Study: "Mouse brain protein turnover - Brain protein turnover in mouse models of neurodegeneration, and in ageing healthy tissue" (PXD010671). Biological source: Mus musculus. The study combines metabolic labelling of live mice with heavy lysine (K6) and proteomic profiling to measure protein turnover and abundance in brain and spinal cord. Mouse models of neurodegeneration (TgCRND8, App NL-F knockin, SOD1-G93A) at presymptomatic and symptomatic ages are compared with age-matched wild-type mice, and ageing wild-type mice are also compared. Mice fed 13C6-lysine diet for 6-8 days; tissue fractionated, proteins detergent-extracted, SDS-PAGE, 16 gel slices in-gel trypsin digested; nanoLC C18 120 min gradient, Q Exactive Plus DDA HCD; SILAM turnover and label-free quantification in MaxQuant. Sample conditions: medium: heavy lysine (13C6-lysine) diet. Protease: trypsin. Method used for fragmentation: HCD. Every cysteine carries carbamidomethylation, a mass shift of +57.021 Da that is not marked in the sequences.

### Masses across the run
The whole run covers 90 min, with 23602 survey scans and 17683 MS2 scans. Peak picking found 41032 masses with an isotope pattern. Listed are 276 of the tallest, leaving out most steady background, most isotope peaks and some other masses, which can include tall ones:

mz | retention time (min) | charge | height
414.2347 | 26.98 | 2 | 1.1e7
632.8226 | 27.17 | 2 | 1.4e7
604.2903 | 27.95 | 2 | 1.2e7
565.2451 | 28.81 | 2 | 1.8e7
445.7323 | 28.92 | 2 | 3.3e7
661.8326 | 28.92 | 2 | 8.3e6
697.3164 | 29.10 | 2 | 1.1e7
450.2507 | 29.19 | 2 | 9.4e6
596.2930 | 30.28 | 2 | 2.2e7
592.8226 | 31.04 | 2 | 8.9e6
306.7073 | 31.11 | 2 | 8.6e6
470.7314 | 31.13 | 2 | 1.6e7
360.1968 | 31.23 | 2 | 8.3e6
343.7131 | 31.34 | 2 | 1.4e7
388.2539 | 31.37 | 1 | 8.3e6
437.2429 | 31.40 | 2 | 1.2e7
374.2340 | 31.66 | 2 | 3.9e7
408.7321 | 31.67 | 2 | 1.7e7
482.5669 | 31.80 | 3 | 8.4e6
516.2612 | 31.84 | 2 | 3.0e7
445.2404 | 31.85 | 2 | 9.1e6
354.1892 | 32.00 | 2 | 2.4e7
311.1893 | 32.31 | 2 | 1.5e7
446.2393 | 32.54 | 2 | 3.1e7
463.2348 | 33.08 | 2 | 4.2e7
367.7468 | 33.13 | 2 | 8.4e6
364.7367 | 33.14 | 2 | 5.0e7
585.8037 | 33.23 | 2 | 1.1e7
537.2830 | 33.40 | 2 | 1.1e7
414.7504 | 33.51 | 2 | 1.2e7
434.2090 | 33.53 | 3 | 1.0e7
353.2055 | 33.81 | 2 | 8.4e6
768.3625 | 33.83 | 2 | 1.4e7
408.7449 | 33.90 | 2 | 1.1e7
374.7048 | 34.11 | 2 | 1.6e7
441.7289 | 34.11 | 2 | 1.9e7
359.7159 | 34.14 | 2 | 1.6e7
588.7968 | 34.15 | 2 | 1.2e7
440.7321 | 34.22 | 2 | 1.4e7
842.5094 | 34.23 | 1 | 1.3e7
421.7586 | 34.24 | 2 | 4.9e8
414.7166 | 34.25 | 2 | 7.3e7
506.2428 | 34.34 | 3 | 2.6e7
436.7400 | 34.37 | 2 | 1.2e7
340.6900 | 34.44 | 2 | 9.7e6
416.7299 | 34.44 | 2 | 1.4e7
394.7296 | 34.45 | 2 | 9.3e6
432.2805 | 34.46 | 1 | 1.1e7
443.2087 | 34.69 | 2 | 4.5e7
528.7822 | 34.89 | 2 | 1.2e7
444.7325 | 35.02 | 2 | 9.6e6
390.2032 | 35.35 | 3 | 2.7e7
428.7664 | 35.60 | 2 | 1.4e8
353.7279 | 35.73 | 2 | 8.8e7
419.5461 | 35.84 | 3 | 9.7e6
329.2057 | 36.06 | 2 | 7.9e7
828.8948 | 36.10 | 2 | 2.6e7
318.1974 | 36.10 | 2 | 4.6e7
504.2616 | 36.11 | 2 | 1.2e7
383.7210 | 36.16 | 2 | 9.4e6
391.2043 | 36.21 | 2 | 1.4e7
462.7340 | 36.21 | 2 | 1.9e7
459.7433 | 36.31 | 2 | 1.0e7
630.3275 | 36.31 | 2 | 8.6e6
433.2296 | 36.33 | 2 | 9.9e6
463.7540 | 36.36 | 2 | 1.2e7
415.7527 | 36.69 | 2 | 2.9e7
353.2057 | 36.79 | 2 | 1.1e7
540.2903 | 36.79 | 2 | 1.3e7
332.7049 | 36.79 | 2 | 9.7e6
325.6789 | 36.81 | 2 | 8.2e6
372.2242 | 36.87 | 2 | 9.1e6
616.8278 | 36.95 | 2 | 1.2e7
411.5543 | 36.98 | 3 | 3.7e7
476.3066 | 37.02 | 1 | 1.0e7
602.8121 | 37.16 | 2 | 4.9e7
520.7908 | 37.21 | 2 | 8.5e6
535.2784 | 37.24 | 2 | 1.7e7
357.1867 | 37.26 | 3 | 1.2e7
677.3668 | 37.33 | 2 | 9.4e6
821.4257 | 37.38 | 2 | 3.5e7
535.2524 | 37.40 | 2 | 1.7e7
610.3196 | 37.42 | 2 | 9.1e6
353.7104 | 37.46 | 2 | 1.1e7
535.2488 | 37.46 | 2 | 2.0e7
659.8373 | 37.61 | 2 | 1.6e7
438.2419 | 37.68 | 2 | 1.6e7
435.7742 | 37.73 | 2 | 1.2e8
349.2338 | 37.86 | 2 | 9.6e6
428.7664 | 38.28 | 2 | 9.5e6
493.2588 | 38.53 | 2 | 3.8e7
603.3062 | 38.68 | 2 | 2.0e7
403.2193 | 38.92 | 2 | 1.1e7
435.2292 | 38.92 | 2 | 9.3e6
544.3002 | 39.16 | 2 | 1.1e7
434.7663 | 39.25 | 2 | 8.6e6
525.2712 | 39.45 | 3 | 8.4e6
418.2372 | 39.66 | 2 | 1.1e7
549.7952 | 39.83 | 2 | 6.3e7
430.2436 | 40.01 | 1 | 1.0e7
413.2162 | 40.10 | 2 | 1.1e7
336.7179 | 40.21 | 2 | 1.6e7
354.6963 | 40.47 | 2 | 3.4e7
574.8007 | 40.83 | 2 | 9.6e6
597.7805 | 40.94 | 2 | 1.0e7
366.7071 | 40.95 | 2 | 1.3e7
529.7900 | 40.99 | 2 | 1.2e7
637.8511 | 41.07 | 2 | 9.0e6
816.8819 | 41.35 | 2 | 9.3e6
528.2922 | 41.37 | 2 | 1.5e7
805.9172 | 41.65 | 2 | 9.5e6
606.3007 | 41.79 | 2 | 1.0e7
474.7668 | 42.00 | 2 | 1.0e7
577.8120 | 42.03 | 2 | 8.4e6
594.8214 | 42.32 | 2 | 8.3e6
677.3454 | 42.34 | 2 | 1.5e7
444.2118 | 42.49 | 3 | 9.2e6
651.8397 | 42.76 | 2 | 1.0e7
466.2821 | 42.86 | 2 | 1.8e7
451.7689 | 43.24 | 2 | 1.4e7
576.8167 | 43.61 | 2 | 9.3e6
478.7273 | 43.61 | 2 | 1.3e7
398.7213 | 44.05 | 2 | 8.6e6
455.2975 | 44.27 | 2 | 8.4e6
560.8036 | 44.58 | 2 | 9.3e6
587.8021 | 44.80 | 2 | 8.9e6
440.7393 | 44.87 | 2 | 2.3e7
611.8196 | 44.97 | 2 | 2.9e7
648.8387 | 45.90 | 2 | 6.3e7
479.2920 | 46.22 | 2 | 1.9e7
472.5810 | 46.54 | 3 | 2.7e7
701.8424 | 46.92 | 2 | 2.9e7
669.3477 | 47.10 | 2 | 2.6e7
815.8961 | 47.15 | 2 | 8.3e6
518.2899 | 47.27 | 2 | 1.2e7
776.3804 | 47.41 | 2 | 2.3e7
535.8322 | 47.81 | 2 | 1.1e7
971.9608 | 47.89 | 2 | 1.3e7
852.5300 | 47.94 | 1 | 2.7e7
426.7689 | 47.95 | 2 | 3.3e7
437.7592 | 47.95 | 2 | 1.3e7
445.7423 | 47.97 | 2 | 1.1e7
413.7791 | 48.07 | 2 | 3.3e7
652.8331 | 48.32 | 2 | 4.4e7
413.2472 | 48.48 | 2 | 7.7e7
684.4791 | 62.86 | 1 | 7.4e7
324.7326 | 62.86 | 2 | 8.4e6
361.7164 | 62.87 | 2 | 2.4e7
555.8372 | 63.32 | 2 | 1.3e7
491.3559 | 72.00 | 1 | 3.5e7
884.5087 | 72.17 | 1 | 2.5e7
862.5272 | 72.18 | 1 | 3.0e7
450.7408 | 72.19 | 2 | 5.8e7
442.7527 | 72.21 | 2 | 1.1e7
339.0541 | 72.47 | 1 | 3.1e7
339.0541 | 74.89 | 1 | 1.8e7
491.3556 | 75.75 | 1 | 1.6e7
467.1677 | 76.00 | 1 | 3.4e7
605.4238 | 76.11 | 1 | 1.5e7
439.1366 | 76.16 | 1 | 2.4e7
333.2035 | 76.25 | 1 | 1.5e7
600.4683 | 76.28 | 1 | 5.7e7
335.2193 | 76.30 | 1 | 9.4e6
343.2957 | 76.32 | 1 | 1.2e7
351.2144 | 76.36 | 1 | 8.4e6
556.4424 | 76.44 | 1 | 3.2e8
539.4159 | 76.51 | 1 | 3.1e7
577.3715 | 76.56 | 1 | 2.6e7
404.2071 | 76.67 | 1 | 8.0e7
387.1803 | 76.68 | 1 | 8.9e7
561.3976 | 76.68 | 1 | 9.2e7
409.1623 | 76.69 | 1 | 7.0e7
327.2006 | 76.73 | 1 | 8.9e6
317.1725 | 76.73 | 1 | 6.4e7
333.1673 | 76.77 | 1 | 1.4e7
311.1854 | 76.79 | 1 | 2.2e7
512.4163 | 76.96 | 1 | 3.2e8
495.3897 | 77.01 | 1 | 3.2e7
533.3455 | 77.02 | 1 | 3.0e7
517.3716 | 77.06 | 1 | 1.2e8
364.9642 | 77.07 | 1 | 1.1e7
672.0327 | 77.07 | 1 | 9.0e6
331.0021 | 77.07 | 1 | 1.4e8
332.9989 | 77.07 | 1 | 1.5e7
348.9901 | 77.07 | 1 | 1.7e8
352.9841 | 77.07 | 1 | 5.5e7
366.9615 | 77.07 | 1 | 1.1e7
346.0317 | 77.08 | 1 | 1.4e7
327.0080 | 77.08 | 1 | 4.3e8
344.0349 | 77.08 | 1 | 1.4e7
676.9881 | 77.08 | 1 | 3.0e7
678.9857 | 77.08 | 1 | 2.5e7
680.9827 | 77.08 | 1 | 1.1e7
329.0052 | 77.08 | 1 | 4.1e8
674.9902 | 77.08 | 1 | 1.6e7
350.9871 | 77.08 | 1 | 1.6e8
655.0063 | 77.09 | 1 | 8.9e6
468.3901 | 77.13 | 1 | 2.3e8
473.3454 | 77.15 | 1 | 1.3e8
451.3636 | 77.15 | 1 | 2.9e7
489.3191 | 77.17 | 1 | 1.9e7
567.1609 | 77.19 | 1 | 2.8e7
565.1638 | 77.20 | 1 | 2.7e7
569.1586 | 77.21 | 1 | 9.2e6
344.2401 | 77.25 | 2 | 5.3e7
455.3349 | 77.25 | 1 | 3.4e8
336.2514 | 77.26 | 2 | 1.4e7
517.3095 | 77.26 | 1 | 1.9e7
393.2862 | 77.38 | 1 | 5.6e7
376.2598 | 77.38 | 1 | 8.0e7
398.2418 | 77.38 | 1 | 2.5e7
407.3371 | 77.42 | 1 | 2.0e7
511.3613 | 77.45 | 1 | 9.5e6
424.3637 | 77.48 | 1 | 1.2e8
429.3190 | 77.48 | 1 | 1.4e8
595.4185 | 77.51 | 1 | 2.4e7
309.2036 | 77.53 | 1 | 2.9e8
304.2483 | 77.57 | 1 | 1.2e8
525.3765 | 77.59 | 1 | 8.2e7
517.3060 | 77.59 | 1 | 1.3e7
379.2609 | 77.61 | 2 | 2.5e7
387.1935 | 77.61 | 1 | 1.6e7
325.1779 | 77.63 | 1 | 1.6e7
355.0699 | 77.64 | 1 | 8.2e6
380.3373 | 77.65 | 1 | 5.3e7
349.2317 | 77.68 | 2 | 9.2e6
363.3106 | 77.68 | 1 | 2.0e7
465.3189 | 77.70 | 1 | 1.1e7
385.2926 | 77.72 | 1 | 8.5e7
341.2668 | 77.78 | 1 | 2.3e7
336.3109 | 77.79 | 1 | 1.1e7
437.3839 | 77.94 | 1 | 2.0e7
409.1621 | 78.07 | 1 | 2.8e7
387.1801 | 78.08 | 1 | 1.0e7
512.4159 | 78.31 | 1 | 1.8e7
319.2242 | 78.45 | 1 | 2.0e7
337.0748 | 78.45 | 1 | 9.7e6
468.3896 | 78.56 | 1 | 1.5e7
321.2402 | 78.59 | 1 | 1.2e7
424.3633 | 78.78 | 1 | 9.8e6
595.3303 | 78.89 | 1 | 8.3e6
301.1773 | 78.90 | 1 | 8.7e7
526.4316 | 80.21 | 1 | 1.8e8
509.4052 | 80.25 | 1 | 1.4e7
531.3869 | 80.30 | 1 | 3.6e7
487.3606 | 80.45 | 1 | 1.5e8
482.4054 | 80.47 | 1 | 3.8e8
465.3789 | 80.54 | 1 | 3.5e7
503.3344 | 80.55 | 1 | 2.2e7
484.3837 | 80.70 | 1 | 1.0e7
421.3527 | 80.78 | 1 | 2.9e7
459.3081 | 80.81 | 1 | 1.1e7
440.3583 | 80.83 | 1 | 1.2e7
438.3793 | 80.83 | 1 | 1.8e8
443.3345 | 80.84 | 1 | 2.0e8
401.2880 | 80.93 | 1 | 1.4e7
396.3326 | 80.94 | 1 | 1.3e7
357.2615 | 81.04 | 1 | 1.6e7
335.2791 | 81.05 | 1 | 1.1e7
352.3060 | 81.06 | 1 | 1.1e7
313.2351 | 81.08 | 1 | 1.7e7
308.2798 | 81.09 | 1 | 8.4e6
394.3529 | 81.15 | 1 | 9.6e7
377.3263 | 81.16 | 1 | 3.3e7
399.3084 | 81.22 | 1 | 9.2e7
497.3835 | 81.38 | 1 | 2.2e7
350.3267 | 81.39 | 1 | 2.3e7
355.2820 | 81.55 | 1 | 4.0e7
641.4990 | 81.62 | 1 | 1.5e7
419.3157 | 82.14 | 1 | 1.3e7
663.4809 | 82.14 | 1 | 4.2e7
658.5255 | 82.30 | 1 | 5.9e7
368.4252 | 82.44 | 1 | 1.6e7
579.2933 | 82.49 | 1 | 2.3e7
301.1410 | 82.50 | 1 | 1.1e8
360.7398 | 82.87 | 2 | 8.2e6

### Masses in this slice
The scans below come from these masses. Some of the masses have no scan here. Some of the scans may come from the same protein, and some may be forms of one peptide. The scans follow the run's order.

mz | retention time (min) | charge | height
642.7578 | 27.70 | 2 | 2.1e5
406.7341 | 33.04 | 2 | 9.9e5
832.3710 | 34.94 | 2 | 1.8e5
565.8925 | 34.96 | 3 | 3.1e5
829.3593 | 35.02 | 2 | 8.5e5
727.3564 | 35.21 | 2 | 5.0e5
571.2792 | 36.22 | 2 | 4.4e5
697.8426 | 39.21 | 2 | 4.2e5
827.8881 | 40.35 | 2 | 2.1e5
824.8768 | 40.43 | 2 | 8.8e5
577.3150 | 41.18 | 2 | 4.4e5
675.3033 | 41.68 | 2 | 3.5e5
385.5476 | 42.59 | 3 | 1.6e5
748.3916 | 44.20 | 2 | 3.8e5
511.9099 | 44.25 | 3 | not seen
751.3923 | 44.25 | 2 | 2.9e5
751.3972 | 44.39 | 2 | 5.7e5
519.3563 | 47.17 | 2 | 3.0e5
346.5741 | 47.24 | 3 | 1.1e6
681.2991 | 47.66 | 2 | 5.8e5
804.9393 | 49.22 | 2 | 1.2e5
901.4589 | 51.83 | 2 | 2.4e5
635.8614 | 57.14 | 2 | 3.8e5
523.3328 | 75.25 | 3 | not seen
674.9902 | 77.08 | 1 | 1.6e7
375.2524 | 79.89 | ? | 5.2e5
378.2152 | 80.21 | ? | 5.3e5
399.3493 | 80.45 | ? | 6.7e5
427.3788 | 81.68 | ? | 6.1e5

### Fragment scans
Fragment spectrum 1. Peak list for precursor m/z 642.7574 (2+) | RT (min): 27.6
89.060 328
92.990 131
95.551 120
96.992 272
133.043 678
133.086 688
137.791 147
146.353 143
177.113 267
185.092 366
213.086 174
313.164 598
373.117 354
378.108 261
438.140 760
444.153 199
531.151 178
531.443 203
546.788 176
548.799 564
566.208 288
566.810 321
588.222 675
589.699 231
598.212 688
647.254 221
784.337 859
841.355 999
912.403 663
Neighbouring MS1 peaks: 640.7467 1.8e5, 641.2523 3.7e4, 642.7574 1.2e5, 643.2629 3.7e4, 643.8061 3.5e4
Possible identities:
- DPCAGPVCDCK[+6.0201], very strong, 99%
What each peak is:
313.164,y2
588.222,y4
784.337,y6
841.355,y7
912.403,y8
213.086,b2
373.117,b3
444.153,b4
185.092,a2
133.043,immonium C(cam)

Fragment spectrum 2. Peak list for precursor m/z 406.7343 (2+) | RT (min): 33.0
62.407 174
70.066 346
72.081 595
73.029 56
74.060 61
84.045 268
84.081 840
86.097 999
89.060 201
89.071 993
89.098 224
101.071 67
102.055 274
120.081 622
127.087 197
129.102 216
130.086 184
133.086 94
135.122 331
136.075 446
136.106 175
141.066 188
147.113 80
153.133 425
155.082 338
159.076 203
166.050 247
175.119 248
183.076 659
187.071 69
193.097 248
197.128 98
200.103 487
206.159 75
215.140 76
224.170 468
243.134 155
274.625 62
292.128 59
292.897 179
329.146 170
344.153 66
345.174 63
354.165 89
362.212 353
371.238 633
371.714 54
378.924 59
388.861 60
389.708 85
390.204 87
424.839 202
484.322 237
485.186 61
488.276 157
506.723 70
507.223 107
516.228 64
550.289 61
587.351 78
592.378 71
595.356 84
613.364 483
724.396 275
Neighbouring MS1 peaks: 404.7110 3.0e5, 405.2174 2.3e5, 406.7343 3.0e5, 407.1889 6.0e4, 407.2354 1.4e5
Possible identities:
- AQEIFAK[+6.0201], very strong, 99%
What each peak is:
153.133,y1
224.170,y2
371.238,y3
484.322,y4
613.364,y5
200.103,b2
329.146,b3
135.122,y1-H2O
136.106,y1-NH3
206.159,y2-H2O
595.356,y5-H2O
724.396,y6-NH3
362.212,y6-H2O 2+
183.076,b2-NH3
390.204,int EIF
84.045,immonium E-H2O
86.097,immonium L/I
101.071,immonium Q
102.055,immonium E
120.081,immonium F

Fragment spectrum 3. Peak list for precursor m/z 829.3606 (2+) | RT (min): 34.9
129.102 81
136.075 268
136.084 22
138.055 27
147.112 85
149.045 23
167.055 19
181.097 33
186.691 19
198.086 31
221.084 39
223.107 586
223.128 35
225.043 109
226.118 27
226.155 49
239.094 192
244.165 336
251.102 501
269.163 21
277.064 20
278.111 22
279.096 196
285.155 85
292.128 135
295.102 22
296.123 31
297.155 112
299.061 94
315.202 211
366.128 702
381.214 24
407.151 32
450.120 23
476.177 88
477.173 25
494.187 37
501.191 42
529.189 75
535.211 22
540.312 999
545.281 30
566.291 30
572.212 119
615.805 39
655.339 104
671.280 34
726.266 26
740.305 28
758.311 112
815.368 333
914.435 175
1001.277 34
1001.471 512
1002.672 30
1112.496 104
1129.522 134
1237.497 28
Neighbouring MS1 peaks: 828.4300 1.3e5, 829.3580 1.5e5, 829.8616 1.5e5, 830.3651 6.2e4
Possible identities:
- SYDYQSVCDPGAAPK, very strong, 99%
What each peak is:
147.112,y1
244.165,y2
315.202,y3
540.312,y6
655.339,y7
815.368,y8
914.435,y9
1001.471,y10
1129.522,y11
251.102,b2
366.128,b3
529.189,b4
129.102,y1-H2O
226.155,y2-H2O
1112.496,y11-NH3
726.266,b6-H2O
223.107,a2
226.118,int PGA
279.096,int YD
292.128,int YQ
297.155,int PGAA
407.151,int DYQ
494.187,int DYQS
136.075,immonium Y

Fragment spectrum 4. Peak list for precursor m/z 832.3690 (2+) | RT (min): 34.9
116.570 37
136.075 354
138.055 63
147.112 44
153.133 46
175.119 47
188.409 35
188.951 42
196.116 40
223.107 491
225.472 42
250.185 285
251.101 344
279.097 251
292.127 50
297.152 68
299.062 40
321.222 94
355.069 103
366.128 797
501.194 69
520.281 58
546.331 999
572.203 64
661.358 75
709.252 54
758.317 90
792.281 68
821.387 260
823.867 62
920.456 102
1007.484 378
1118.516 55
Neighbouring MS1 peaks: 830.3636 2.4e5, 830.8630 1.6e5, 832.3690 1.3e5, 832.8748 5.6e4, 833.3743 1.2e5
Compared with scan 3, the neutral mass is about 6.02 Da heavier. Recurring here: scan 3's b2 and b3. Moved by the same mass: that scan's y1 to 153.133, y2 to 250.185, y3 to 321.222, y6 to 546.331, y7 to 661.358.
Possible identities:
- SYDYQSVCDPGAAPK[+6.0201], very strong, 99%
What each peak is:
153.133,y1
250.185,y2
321.222,y3
546.331,y6
661.358,y7
821.387,y8
920.456,y9
1007.484,y10
251.101,b2
366.128,b3
1118.516,y11-NH3
223.107,a2
279.097,int YD
292.127,int YQ
297.152,int PGAA
136.075,immonium Y

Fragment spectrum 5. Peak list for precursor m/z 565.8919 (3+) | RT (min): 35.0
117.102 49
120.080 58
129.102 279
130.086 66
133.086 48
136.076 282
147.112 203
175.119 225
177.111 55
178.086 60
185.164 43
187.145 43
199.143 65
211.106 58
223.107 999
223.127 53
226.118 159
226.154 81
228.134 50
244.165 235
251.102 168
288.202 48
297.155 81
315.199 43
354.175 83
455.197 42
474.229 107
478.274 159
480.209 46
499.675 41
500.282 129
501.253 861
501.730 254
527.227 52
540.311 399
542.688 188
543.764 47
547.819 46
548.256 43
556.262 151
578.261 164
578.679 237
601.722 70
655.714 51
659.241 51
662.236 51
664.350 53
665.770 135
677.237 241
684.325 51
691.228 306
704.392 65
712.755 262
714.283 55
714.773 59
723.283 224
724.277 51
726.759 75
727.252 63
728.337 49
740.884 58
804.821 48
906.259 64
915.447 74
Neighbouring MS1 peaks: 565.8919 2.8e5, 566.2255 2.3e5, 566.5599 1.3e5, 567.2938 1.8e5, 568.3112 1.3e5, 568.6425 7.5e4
Relative to scan 3, the neutral mass is about 37.95 Da heavier. The peaks in common include that scan's b2, y1, y2, y3 and y6.
Possible identities:
- SYDYQSVCDPGAAPK and a calcium ion in place of two protons (+37.947 Da), position not fixed by the fragments, strong, 90%
What each peak is:
147.112,y1
244.165,y2
315.199,y3
540.311,y6
665.770,y12 2+
723.283,y13 2+
804.821,y14 2+
251.102,b2
129.102,y1-H2O
130.086,y1-NH3
226.154,y2-H2O
714.283,y13-H2O 2+
714.773,y13-NH3 2+
727.252,b6-NH3
223.107,a2
226.118,int PGA
297.155,int PGAA
136.076,immonium Y

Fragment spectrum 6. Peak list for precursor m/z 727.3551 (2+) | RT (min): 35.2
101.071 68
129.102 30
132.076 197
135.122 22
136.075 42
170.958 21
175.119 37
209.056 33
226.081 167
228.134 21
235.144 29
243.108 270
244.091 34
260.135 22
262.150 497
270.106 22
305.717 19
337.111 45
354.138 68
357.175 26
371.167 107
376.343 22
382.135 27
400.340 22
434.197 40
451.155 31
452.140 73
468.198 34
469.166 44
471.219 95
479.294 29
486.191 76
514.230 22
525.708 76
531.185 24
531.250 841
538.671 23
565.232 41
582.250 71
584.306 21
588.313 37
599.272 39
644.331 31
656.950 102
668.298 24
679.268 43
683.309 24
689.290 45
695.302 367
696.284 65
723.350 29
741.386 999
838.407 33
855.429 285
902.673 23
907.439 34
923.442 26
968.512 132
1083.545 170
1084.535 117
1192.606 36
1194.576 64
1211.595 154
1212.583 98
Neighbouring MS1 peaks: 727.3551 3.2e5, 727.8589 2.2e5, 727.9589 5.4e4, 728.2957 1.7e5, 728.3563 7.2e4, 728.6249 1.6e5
Possible identities:
- NQQDLNPLPGDSR, very strong, 99%
What each peak is:
175.119,y1
262.150,y2
434.197,y4
531.250,y5
644.331,y6
741.386,y7
855.429,y8
968.512,y9
1083.545,y10
1211.595,y11
243.108,b2
371.167,b3
486.191,b4
599.272,b5
838.407,y8-NH3
1194.576,y11-NH3
226.081,b2-NH3
354.138,b3-NH3
469.166,b4-NH3
582.250,b5-NH3
695.302,b6-H2O
228.134,int LN
244.091,int QD
270.106,int PGD
357.175,int QDL
471.219,int QDLN
101.071,immonium Q

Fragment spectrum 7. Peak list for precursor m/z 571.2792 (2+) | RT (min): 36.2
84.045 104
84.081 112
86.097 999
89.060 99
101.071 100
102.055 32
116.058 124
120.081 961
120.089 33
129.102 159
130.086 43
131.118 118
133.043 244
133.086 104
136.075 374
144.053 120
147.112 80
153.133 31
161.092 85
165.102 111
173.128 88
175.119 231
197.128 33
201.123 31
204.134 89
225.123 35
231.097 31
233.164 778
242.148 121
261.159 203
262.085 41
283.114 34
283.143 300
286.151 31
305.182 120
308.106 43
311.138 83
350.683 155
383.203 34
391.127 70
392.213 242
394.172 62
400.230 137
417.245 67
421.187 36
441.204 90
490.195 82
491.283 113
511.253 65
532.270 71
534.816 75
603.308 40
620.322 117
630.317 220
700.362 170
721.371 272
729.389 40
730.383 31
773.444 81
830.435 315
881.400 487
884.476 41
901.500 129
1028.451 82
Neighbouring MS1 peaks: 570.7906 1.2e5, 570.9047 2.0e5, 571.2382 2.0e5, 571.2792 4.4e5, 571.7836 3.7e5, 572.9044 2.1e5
Possible identities:
- LFCTEVSTGK, very strong, 99%
What each peak is:
147.112,y1
204.134,y2
305.182,y3
392.213,y4
491.283,y5
620.322,y6
721.371,y7
881.400,y8
441.204,y8 2+
261.159,b2
421.187,b3
129.102,y1-H2O
130.086,y1-NH3
233.164,a2
231.097,int TE
262.085,int CT
308.106,int FC
391.127,int CTE
490.195,int CTEV
84.045,immonium E-H2O
84.081,immonium K-NH3
86.097,immonium L/I
102.055,immonium E
120.081,immonium F
133.043,immonium C(cam)

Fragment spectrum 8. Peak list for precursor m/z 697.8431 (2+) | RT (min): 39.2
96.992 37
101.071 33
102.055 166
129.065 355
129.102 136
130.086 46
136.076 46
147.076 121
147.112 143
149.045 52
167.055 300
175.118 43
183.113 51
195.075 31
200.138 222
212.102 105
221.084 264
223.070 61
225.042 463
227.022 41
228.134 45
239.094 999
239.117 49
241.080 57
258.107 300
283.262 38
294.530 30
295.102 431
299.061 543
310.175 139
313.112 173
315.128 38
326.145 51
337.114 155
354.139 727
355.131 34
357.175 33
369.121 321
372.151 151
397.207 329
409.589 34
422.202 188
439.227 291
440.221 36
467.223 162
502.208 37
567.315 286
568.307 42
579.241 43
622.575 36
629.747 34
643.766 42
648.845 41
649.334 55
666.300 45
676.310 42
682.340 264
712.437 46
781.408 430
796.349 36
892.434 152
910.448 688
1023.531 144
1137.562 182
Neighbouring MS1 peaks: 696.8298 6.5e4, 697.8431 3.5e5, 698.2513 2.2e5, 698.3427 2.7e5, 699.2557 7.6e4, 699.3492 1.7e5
Possible identities:
- EQNIEVDGLSYK, very strong, 99%
What each peak is:
147.112,y1
310.175,y2
397.207,y3
567.315,y5
682.340,y6
781.408,y7
910.448,y8
1023.531,y9
258.107,b2
372.151,b3
129.102,y1-H2O
130.086,y1-NH3
892.434,y8-H2O
241.080,b2-NH3
354.139,b3-H2O
467.223,b4-H2O
102.055,a1
200.138,int NI-CO
228.134,int NI
357.175,int NIE
101.071,immonium Q
136.076,immonium Y

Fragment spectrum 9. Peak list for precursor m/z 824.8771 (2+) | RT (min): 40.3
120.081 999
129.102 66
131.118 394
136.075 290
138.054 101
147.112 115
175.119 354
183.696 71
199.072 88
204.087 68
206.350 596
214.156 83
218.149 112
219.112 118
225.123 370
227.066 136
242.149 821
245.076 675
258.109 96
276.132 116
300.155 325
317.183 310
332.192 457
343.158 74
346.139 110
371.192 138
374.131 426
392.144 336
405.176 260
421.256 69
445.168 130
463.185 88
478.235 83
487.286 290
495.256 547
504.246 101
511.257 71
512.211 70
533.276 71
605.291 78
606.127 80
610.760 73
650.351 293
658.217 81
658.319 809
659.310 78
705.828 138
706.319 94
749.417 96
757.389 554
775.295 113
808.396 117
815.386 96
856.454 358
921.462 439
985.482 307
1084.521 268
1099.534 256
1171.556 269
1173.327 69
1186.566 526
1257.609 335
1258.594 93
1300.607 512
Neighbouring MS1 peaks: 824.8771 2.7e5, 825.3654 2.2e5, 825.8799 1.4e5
Possible identities:
- EDFASNEVVYYNAK, very strong, 99%
What each peak is:
147.112,y1
218.149,y2
332.192,y3
495.256,y4
658.319,y5
757.389,y6
856.454,y7
1099.534,y9
1186.566,y10
1257.609,y11
245.076,b2
392.144,b3
463.185,b4
129.102,y1-H2O
227.066,b2-H2O
374.131,b3-H2O
445.168,b4-H2O
775.295,b7-H2O
219.112,int FA
343.158,int NEV
512.211,int YYNA
120.081,immonium F
136.075,immonium Y

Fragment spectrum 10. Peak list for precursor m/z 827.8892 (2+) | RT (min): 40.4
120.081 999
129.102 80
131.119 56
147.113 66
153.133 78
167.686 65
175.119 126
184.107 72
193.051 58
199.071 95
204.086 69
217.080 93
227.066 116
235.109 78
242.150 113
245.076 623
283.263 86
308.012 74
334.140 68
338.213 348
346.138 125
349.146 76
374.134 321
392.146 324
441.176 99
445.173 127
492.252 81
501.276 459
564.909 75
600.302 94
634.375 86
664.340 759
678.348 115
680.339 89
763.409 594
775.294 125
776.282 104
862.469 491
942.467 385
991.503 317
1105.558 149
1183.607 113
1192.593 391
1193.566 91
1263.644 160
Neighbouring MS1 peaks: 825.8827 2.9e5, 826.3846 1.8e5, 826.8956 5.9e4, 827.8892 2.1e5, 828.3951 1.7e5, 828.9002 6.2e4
Compared with scan 9, this peptide measures about 6.02 Da heavier. Shared peaks include scan 9's b2 and b3. Shifted by that mass: scan 9's y1 to 153.133, y3 to 338.213, y4 to 501.276, y5 to 664.340, y6 to 763.409.
Possible identities:
- EDFASNEVVYYNAK[+6.0201], very strong, 99%
What each peak is:
153.133,y1
338.213,y3
501.276,y4
664.340,y5
763.409,y6
862.469,y7
991.503,y8
1105.558,y9
1192.593,y10
1263.644,y11
245.076,b2
392.146,b3
227.066,b2-H2O
374.134,b3-H2O
445.173,b4-H2O
775.294,b7-H2O
776.282,b7-NH3
217.080,a2
334.140,int DFA
441.176,int YYN
120.081,immonium F

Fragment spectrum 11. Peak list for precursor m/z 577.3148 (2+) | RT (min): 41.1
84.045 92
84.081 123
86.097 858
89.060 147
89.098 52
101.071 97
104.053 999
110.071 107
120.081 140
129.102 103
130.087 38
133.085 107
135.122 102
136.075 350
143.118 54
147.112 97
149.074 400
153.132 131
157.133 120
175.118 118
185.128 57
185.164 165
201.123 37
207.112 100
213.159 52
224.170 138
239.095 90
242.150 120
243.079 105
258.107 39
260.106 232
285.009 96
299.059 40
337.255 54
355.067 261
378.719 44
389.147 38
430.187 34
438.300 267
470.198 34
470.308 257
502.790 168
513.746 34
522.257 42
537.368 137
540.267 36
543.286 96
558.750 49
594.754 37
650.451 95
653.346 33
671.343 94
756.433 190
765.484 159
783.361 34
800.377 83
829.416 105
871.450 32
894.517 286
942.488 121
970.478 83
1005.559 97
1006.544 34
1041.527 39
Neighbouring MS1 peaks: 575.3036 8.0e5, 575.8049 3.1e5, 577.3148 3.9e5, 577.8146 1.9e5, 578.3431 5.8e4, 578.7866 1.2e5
Possible identities:
- MQEDLVTLAK[+6.0201], very strong, 99%
What each peak is:
153.132,y1
224.170,y2
337.255,y3
438.300,y4
537.368,y5
650.451,y6
765.484,y7
894.517,y8
260.106,b2
389.147,b3
135.122,y1-H2O
1005.559,y9-NH3
502.790,y9-H2O 2+
243.079,b2-NH3
157.133,int LA-CO
185.128,int LA
185.164,int LV-CO
201.123,int VT
213.159,int LV
258.107,int QE
84.045,immonium E-H2O
86.097,immonium L/I
101.071,immonium Q
104.053,immonium M

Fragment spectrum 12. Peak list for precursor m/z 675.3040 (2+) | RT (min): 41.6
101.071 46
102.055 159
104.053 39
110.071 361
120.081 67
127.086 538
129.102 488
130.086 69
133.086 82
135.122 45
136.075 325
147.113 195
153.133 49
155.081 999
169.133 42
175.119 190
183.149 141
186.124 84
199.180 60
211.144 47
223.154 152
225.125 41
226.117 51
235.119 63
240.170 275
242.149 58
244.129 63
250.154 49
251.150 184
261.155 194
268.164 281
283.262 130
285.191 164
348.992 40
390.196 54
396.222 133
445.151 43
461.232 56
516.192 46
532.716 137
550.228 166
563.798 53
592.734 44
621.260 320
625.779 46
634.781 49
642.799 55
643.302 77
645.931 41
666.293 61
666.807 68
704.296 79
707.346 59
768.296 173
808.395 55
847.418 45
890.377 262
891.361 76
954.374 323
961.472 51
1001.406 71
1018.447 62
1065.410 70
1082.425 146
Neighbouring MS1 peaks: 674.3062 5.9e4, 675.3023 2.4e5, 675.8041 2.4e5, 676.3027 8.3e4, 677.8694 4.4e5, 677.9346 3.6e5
Possible identities:
- GPIQWM[+15.9949]ACENK, very strong, 99%
What each peak is:
147.113,y1
261.155,y2
390.196,y3
550.228,y4
621.260,y5
768.296,y6
954.374,y7
1082.425,y8
155.081,b2
268.164,b3
396.222,b4
129.102,y1-H2O
130.086,y1-NH3
244.129,y2-NH3
704.296,y6-CH4SO
890.377,y7-CH4SO
1065.410,y8-NH3
532.716,y8-H2O 2+
250.154,b3-H2O
127.086,a2
240.170,a3
643.302,precursor-CH4SO 2+
666.293,precursor-H2O 2+
183.149,int PI-CO
211.144,int PI
242.149,int IQ
101.071,immonium Q
102.055,immonium E
104.053,immonium M

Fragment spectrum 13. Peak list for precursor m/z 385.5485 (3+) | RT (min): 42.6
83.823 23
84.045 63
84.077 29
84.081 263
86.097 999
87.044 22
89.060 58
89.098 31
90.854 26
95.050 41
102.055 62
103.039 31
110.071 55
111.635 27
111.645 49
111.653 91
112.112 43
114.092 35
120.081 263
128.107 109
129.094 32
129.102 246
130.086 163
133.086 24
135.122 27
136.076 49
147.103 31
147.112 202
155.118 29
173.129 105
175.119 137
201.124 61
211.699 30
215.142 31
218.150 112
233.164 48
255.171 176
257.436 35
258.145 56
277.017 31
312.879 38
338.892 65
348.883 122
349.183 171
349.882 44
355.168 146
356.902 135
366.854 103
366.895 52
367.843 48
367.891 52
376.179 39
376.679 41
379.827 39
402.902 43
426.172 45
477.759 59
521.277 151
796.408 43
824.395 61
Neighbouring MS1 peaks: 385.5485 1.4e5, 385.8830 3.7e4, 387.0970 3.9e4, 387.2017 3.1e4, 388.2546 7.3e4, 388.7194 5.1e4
Possible identities:
- LSWRPPAEAK, very strong, 98%
What each peak is:
147.112,y1
218.150,y2
258.145,y5 2+
477.759,y8 2+
521.277,y9 2+
201.124,b2
129.102,y1-H2O
130.086,y1-NH3
173.129,a2
84.045,immonium E-H2O
84.081,immonium K-NH3
86.097,immonium L/I
102.055,immonium E

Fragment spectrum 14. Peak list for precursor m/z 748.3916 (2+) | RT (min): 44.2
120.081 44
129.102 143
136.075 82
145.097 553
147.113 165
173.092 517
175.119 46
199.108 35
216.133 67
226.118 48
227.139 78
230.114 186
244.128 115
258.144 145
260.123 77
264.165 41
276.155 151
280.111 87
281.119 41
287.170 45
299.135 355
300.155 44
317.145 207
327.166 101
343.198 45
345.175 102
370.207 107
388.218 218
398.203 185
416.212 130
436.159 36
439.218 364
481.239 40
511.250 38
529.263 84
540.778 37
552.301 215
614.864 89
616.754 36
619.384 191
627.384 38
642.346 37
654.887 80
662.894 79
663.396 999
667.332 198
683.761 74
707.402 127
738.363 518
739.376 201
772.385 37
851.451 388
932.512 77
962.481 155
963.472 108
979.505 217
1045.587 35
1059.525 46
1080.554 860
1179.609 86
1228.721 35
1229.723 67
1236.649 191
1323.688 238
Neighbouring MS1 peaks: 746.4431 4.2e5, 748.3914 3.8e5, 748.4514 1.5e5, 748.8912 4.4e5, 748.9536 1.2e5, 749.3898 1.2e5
Possible identities:
- TASGVTQLADIYEK, strong, 90%
What each peak is:
147.113,y1
276.155,y2
439.218,y3
552.301,y4
667.332,y5
738.363,y6
851.451,y7
979.505,y8
1080.554,y9
540.778,y9 2+
1179.609,y10
1236.649,y11
1323.688,y12
173.092,b2
260.123,b3
317.145,b4
416.212,b5
129.102,y1-H2O
258.144,y2-H2O
962.481,y8-NH3
299.135,b4-H2O
398.203,b5-H2O
145.097,a2
388.218,a5
739.376,precursor-H2O 2+
226.118,int SGV-H2O
230.114,int TQ
244.128,int SGV
300.155,int LAD
343.198,int TQL
345.175,int SGVT
136.075,immonium Y

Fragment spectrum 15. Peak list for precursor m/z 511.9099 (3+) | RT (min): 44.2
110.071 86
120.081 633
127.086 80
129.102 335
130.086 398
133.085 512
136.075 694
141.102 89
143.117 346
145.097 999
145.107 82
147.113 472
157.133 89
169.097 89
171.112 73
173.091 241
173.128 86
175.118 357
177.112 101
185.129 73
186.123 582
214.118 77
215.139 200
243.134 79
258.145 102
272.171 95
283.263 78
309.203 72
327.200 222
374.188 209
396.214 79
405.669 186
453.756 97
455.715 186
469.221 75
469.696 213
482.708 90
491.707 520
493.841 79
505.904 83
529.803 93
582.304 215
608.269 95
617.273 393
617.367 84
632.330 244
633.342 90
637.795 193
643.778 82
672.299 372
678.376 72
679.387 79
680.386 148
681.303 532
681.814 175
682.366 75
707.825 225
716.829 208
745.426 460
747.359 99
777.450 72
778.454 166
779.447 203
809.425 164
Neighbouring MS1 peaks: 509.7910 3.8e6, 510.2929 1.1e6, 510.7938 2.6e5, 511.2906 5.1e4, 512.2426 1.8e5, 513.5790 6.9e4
Possible identities: no reliable match

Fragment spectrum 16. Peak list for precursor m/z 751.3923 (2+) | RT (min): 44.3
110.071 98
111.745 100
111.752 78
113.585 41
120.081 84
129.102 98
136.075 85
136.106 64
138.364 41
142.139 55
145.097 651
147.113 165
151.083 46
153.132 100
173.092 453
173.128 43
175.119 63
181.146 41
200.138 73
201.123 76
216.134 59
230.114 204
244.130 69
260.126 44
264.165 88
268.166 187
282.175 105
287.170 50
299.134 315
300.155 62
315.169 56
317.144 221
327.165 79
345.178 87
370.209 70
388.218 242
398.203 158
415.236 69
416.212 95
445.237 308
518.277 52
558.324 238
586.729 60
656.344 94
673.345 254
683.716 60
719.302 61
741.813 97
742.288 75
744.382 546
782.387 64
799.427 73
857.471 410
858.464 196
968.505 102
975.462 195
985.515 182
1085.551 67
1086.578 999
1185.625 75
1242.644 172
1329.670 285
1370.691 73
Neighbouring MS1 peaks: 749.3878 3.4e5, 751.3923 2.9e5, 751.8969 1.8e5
Relative to scan 14, the neutral mass is about 6.00 Da heavier. Shared peaks include that scan's b2, b3, b4 and b5. Moved by the same mass: scan 14's y5 to 673.345, y6 to 744.382, y7 to 857.471, y8 to 985.515, y9 to 1086.578.
Possible identities:
- TASGVTQLADIYEK[+6.0201], very strong, 99%
What each peak is:
153.132,y1
282.175,y2
445.237,y3
558.324,y4
673.345,y5
744.382,y6
857.471,y7
985.515,y8
1086.578,y9
1185.625,y10
1242.644,y11
173.092,b2
260.126,b3
317.144,b4
416.212,b5
136.106,y1-NH3
264.165,y2-H2O
968.505,y8-NH3
656.344,y12-H2O 2+
299.134,b4-H2O
398.203,b5-H2O
145.097,a2
388.218,a5
173.128,int VT-CO
201.123,int VT
230.114,int TQ
244.130,int SGV
300.155,int LAD
345.178,int SGVT
136.075,immonium Y

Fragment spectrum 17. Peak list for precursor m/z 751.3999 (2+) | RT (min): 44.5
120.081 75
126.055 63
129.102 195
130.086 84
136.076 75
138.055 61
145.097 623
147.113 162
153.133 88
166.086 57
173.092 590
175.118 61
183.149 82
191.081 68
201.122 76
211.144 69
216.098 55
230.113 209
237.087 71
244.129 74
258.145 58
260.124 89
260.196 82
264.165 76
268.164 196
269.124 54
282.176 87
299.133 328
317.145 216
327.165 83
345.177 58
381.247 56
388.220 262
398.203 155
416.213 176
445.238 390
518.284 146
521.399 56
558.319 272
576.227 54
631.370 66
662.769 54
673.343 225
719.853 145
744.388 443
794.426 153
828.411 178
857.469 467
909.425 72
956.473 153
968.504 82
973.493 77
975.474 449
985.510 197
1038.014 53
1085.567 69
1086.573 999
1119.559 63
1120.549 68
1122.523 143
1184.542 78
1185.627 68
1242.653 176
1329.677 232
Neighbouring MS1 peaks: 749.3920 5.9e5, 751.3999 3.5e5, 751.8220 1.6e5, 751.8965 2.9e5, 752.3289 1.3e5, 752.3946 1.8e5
Same precursor as scan 16 and at about the same time. Shared peaks include scan 16's y2, y3, y4, y5, y6, y7, y9 and y11.
Possible identities:
- TASGVTQLADIYEK[+6.0201], very strong, 99%
What each peak is:
153.133,y1
282.176,y2
445.238,y3
558.319,y4
673.343,y5
744.388,y6
857.469,y7
1086.573,y9
1242.653,y11
173.092,b2
260.124,b3
317.145,b4
416.213,b5
264.165,y2-H2O
968.504,y8-NH3
299.133,b4-H2O
398.203,b5-H2O
145.097,a2
388.220,a5
201.122,int VT
216.098,int ASG
230.113,int TQ
244.129,int SGV
258.145,int GVT
345.177,int SGVT
136.076,immonium Y

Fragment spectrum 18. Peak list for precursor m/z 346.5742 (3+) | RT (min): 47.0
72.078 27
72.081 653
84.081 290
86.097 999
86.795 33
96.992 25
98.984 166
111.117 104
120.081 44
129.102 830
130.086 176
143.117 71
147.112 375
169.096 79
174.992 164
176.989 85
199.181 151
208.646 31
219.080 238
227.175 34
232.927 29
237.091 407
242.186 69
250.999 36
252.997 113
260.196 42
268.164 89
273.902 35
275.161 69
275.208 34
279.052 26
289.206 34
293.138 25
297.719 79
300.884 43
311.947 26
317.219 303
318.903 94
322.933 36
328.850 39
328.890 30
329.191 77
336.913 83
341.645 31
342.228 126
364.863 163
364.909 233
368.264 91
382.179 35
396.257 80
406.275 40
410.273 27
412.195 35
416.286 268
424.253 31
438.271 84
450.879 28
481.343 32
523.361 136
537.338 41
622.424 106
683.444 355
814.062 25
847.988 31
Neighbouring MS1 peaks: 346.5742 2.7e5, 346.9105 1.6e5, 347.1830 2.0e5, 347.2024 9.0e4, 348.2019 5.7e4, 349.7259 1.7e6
Possible identities:
- LLKPAVVGIK, very strong, 99%
What each peak is:
147.112,y1
260.196,y2
317.219,y3
416.286,y4
208.646,y4 2+
683.444,y7
342.228,y7 2+
406.275,y8 2+
227.175,b2
523.361,b5
622.424,b6
129.102,y1-H2O
130.086,y1-NH3
242.186,y2-H2O
199.181,a2
169.096,int PA
268.164,int PAV
396.257,int KPAV
410.273,int LKPA
424.253,int PAVVG
537.338,int PAVVGI
72.081,immonium V
84.081,immonium K-NH3
86.097,immonium L/I

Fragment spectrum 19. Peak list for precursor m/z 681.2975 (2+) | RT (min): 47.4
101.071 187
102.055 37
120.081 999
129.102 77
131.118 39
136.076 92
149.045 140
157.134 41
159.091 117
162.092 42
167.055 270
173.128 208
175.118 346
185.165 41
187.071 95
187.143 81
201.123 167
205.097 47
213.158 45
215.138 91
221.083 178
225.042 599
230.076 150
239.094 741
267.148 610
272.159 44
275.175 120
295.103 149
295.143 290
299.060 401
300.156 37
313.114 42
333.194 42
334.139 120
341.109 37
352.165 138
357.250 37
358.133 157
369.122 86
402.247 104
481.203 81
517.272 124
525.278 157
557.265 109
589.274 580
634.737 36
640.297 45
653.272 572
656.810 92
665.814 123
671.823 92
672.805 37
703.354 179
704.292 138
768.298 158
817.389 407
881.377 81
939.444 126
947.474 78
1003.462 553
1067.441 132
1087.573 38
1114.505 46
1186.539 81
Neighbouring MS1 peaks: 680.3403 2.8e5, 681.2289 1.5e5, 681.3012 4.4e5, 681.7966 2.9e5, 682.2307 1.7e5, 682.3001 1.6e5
Possible identities:
- FFGEIDPSM[+15.9949]M[+15.9949]R, very strong, 99%
What each peak is:
175.118,y1
653.272,y5
768.298,y6
881.377,y7
1067.441,y9
295.143,b2
352.165,b3
481.203,b4
589.274,y5-CH4SO
817.389,y7-CH4SO
267.148,a2
300.156,int GEI
334.139,int FGE
102.055,immonium E
120.081,immonium F

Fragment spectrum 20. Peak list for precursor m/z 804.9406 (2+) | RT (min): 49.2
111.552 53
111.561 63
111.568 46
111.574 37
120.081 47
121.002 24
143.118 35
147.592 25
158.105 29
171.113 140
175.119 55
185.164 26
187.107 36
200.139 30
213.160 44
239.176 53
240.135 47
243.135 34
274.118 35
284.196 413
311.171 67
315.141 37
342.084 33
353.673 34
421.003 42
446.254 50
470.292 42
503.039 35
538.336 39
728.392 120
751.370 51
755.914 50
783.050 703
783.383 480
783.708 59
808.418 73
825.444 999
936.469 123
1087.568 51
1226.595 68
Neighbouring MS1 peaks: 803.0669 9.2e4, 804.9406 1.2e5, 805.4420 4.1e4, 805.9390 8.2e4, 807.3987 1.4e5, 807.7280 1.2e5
Possible identities:
- AVIVSWQPPLEANGK, strong, 90%
What each peak is:
728.392,y7
825.444,y8
1226.595,y11
171.113,b2
284.196,b3
470.292,b5
187.107,y2-NH3
808.418,y8-NH3
936.469,y9-NH3
143.118,a2
185.164,int VI-CO
213.160,int VI
243.135,int LE
274.118,int SW

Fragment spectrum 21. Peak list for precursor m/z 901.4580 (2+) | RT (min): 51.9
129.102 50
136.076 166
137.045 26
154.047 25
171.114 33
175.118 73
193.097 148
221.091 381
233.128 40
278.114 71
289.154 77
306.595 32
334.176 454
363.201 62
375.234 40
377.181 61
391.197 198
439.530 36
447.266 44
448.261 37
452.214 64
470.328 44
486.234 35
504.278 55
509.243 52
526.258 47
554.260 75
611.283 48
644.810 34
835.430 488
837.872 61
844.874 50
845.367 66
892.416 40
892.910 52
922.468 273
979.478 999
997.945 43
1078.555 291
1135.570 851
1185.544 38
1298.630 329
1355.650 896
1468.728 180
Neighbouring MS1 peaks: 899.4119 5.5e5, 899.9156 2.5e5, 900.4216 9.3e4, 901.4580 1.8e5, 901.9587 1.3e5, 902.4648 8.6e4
Possible identities:
- GYIIGYGVGSPYAETVR, very strong, 99%
What each peak is:
175.118,y1
375.234,y3
835.430,y7
922.468,y8
979.478,y9
1078.555,y10
1135.570,y11
1355.650,y13
1468.728,y14
221.091,b2
334.176,b3
447.266,b4
504.278,b5
1298.630,b13
193.097,a2
278.114,int GYG
377.181,int GYGV
391.197,int IGYG
136.076,immonium Y

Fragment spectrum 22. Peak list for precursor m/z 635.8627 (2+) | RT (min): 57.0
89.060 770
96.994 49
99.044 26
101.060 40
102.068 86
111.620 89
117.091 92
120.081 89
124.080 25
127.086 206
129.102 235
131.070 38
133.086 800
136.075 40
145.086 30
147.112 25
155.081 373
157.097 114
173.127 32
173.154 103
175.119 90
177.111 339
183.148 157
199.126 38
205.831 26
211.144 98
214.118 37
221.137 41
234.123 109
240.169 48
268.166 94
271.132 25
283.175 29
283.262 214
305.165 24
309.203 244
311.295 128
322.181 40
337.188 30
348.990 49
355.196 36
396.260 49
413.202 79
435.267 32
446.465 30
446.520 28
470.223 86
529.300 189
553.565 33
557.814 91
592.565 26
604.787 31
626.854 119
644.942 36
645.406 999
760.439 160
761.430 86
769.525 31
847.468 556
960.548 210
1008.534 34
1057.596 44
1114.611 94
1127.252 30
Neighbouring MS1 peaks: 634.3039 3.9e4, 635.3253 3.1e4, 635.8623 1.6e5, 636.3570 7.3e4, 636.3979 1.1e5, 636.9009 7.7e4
Possible identities:
- GVGPLSDPILFR, very strong, 99%
What each peak is:
175.119,y1
322.181,y2
435.267,y3
645.406,y5
760.439,y6
847.468,y7
960.548,y8
1057.596,y9
529.300,y9 2+
1114.611,y10
557.814,y10 2+
157.097,b2
214.118,b3
305.165,y2-NH3
129.102,a2
626.854,precursor-H2O 2+
268.166,int GPL
355.196,int GPLS
413.202,int PLSD
120.081,immonium F

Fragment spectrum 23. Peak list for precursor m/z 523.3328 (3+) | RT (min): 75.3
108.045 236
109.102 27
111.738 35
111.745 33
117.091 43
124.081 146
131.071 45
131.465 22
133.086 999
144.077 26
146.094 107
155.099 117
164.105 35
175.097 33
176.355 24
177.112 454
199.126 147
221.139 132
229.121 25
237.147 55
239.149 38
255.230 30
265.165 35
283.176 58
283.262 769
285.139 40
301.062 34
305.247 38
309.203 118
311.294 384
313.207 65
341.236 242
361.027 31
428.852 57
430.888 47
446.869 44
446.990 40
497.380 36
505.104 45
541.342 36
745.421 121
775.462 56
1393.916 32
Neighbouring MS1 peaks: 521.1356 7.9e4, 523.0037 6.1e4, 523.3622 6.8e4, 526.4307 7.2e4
Possible identities: unidentified

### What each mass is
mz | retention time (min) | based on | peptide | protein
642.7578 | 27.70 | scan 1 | DPCAGPVCDCK[+6.0201] | Cacna2d1
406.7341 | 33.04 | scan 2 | AQEIFAK[+6.0201] | Cacna2d1
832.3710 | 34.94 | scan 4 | SYDYQSVCDPGAAPK[+6.0201] | Cacna2d1
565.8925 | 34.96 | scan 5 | SYDYQSVCDPGAAPK, carrying a calcium ion in place of two protons (+37.947 Da) at an undetermined site | Cacna2d1
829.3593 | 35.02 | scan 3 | SYDYQSVCDPGAAPK | Cacna2d1
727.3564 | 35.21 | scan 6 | NQQDLNPLPGDSR | Dcc
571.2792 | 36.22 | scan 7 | LFCTEVSTGK | Dcc
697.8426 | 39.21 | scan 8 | EQNIEVDGLSYK | Dcc
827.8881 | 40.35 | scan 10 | EDFASNEVVYYNAK[+6.0201] | Cacna2d1
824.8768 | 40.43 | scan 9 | EDFASNEVVYYNAK | Cacna2d1
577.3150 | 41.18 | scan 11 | MQEDLVTLAK[+6.0201] | Cacna2d1
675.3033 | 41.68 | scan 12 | GPIQWM[+15.9949]ACENK | Cacna2d1
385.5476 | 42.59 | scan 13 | LSWRPPAEAK | Dcc
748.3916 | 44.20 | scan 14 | TASGVTQLADIYEK | Cacna2d1
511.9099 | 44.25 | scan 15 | unknown | -
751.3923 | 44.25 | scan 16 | TASGVTQLADIYEK[+6.0201] | Cacna2d1
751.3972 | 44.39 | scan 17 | TASGVTQLADIYEK[+6.0201] | Cacna2d1
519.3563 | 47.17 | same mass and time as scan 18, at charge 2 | LLKPAVVGIK | Cacna2d1
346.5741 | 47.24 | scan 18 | LLKPAVVGIK | Cacna2d1
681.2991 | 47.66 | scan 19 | FFGEIDPSM[+15.9949]M[+15.9949]R | Cacna2d1
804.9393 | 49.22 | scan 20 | AVIVSWQPPLEANGK | Dcc
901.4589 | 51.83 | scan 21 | GYIIGYGVGSPYAETVR | Dcc
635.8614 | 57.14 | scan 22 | GVGPLSDPILFR | Dcc
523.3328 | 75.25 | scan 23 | unknown | -
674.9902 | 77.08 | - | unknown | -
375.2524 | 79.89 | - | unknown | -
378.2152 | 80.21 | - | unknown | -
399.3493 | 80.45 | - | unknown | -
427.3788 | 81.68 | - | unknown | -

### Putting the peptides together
- Scans 1, 2, 3, 4, 5, 9, 10, 11, 12, 14, 16, 17, 18 and 19: 9 peptides of Voltage-dependent calcium channel subunit alpha-2/delta-1 (Cacna2d1, O08532). These scans cover residues 40-63, 115-128, 369-375, 397-407, 806-815, 832-842, 874-884 and 897-911 of its 1103 residues.
- Scans 6, 7, 8, 13, 20, 21 and 22: 7 peptides of Netrin receptor DCC (Dcc, P70211). These scans cover residues 176-188, 447-456, 563-584, 757-773, 962-976 and 1029-1040 of its 1447 residues.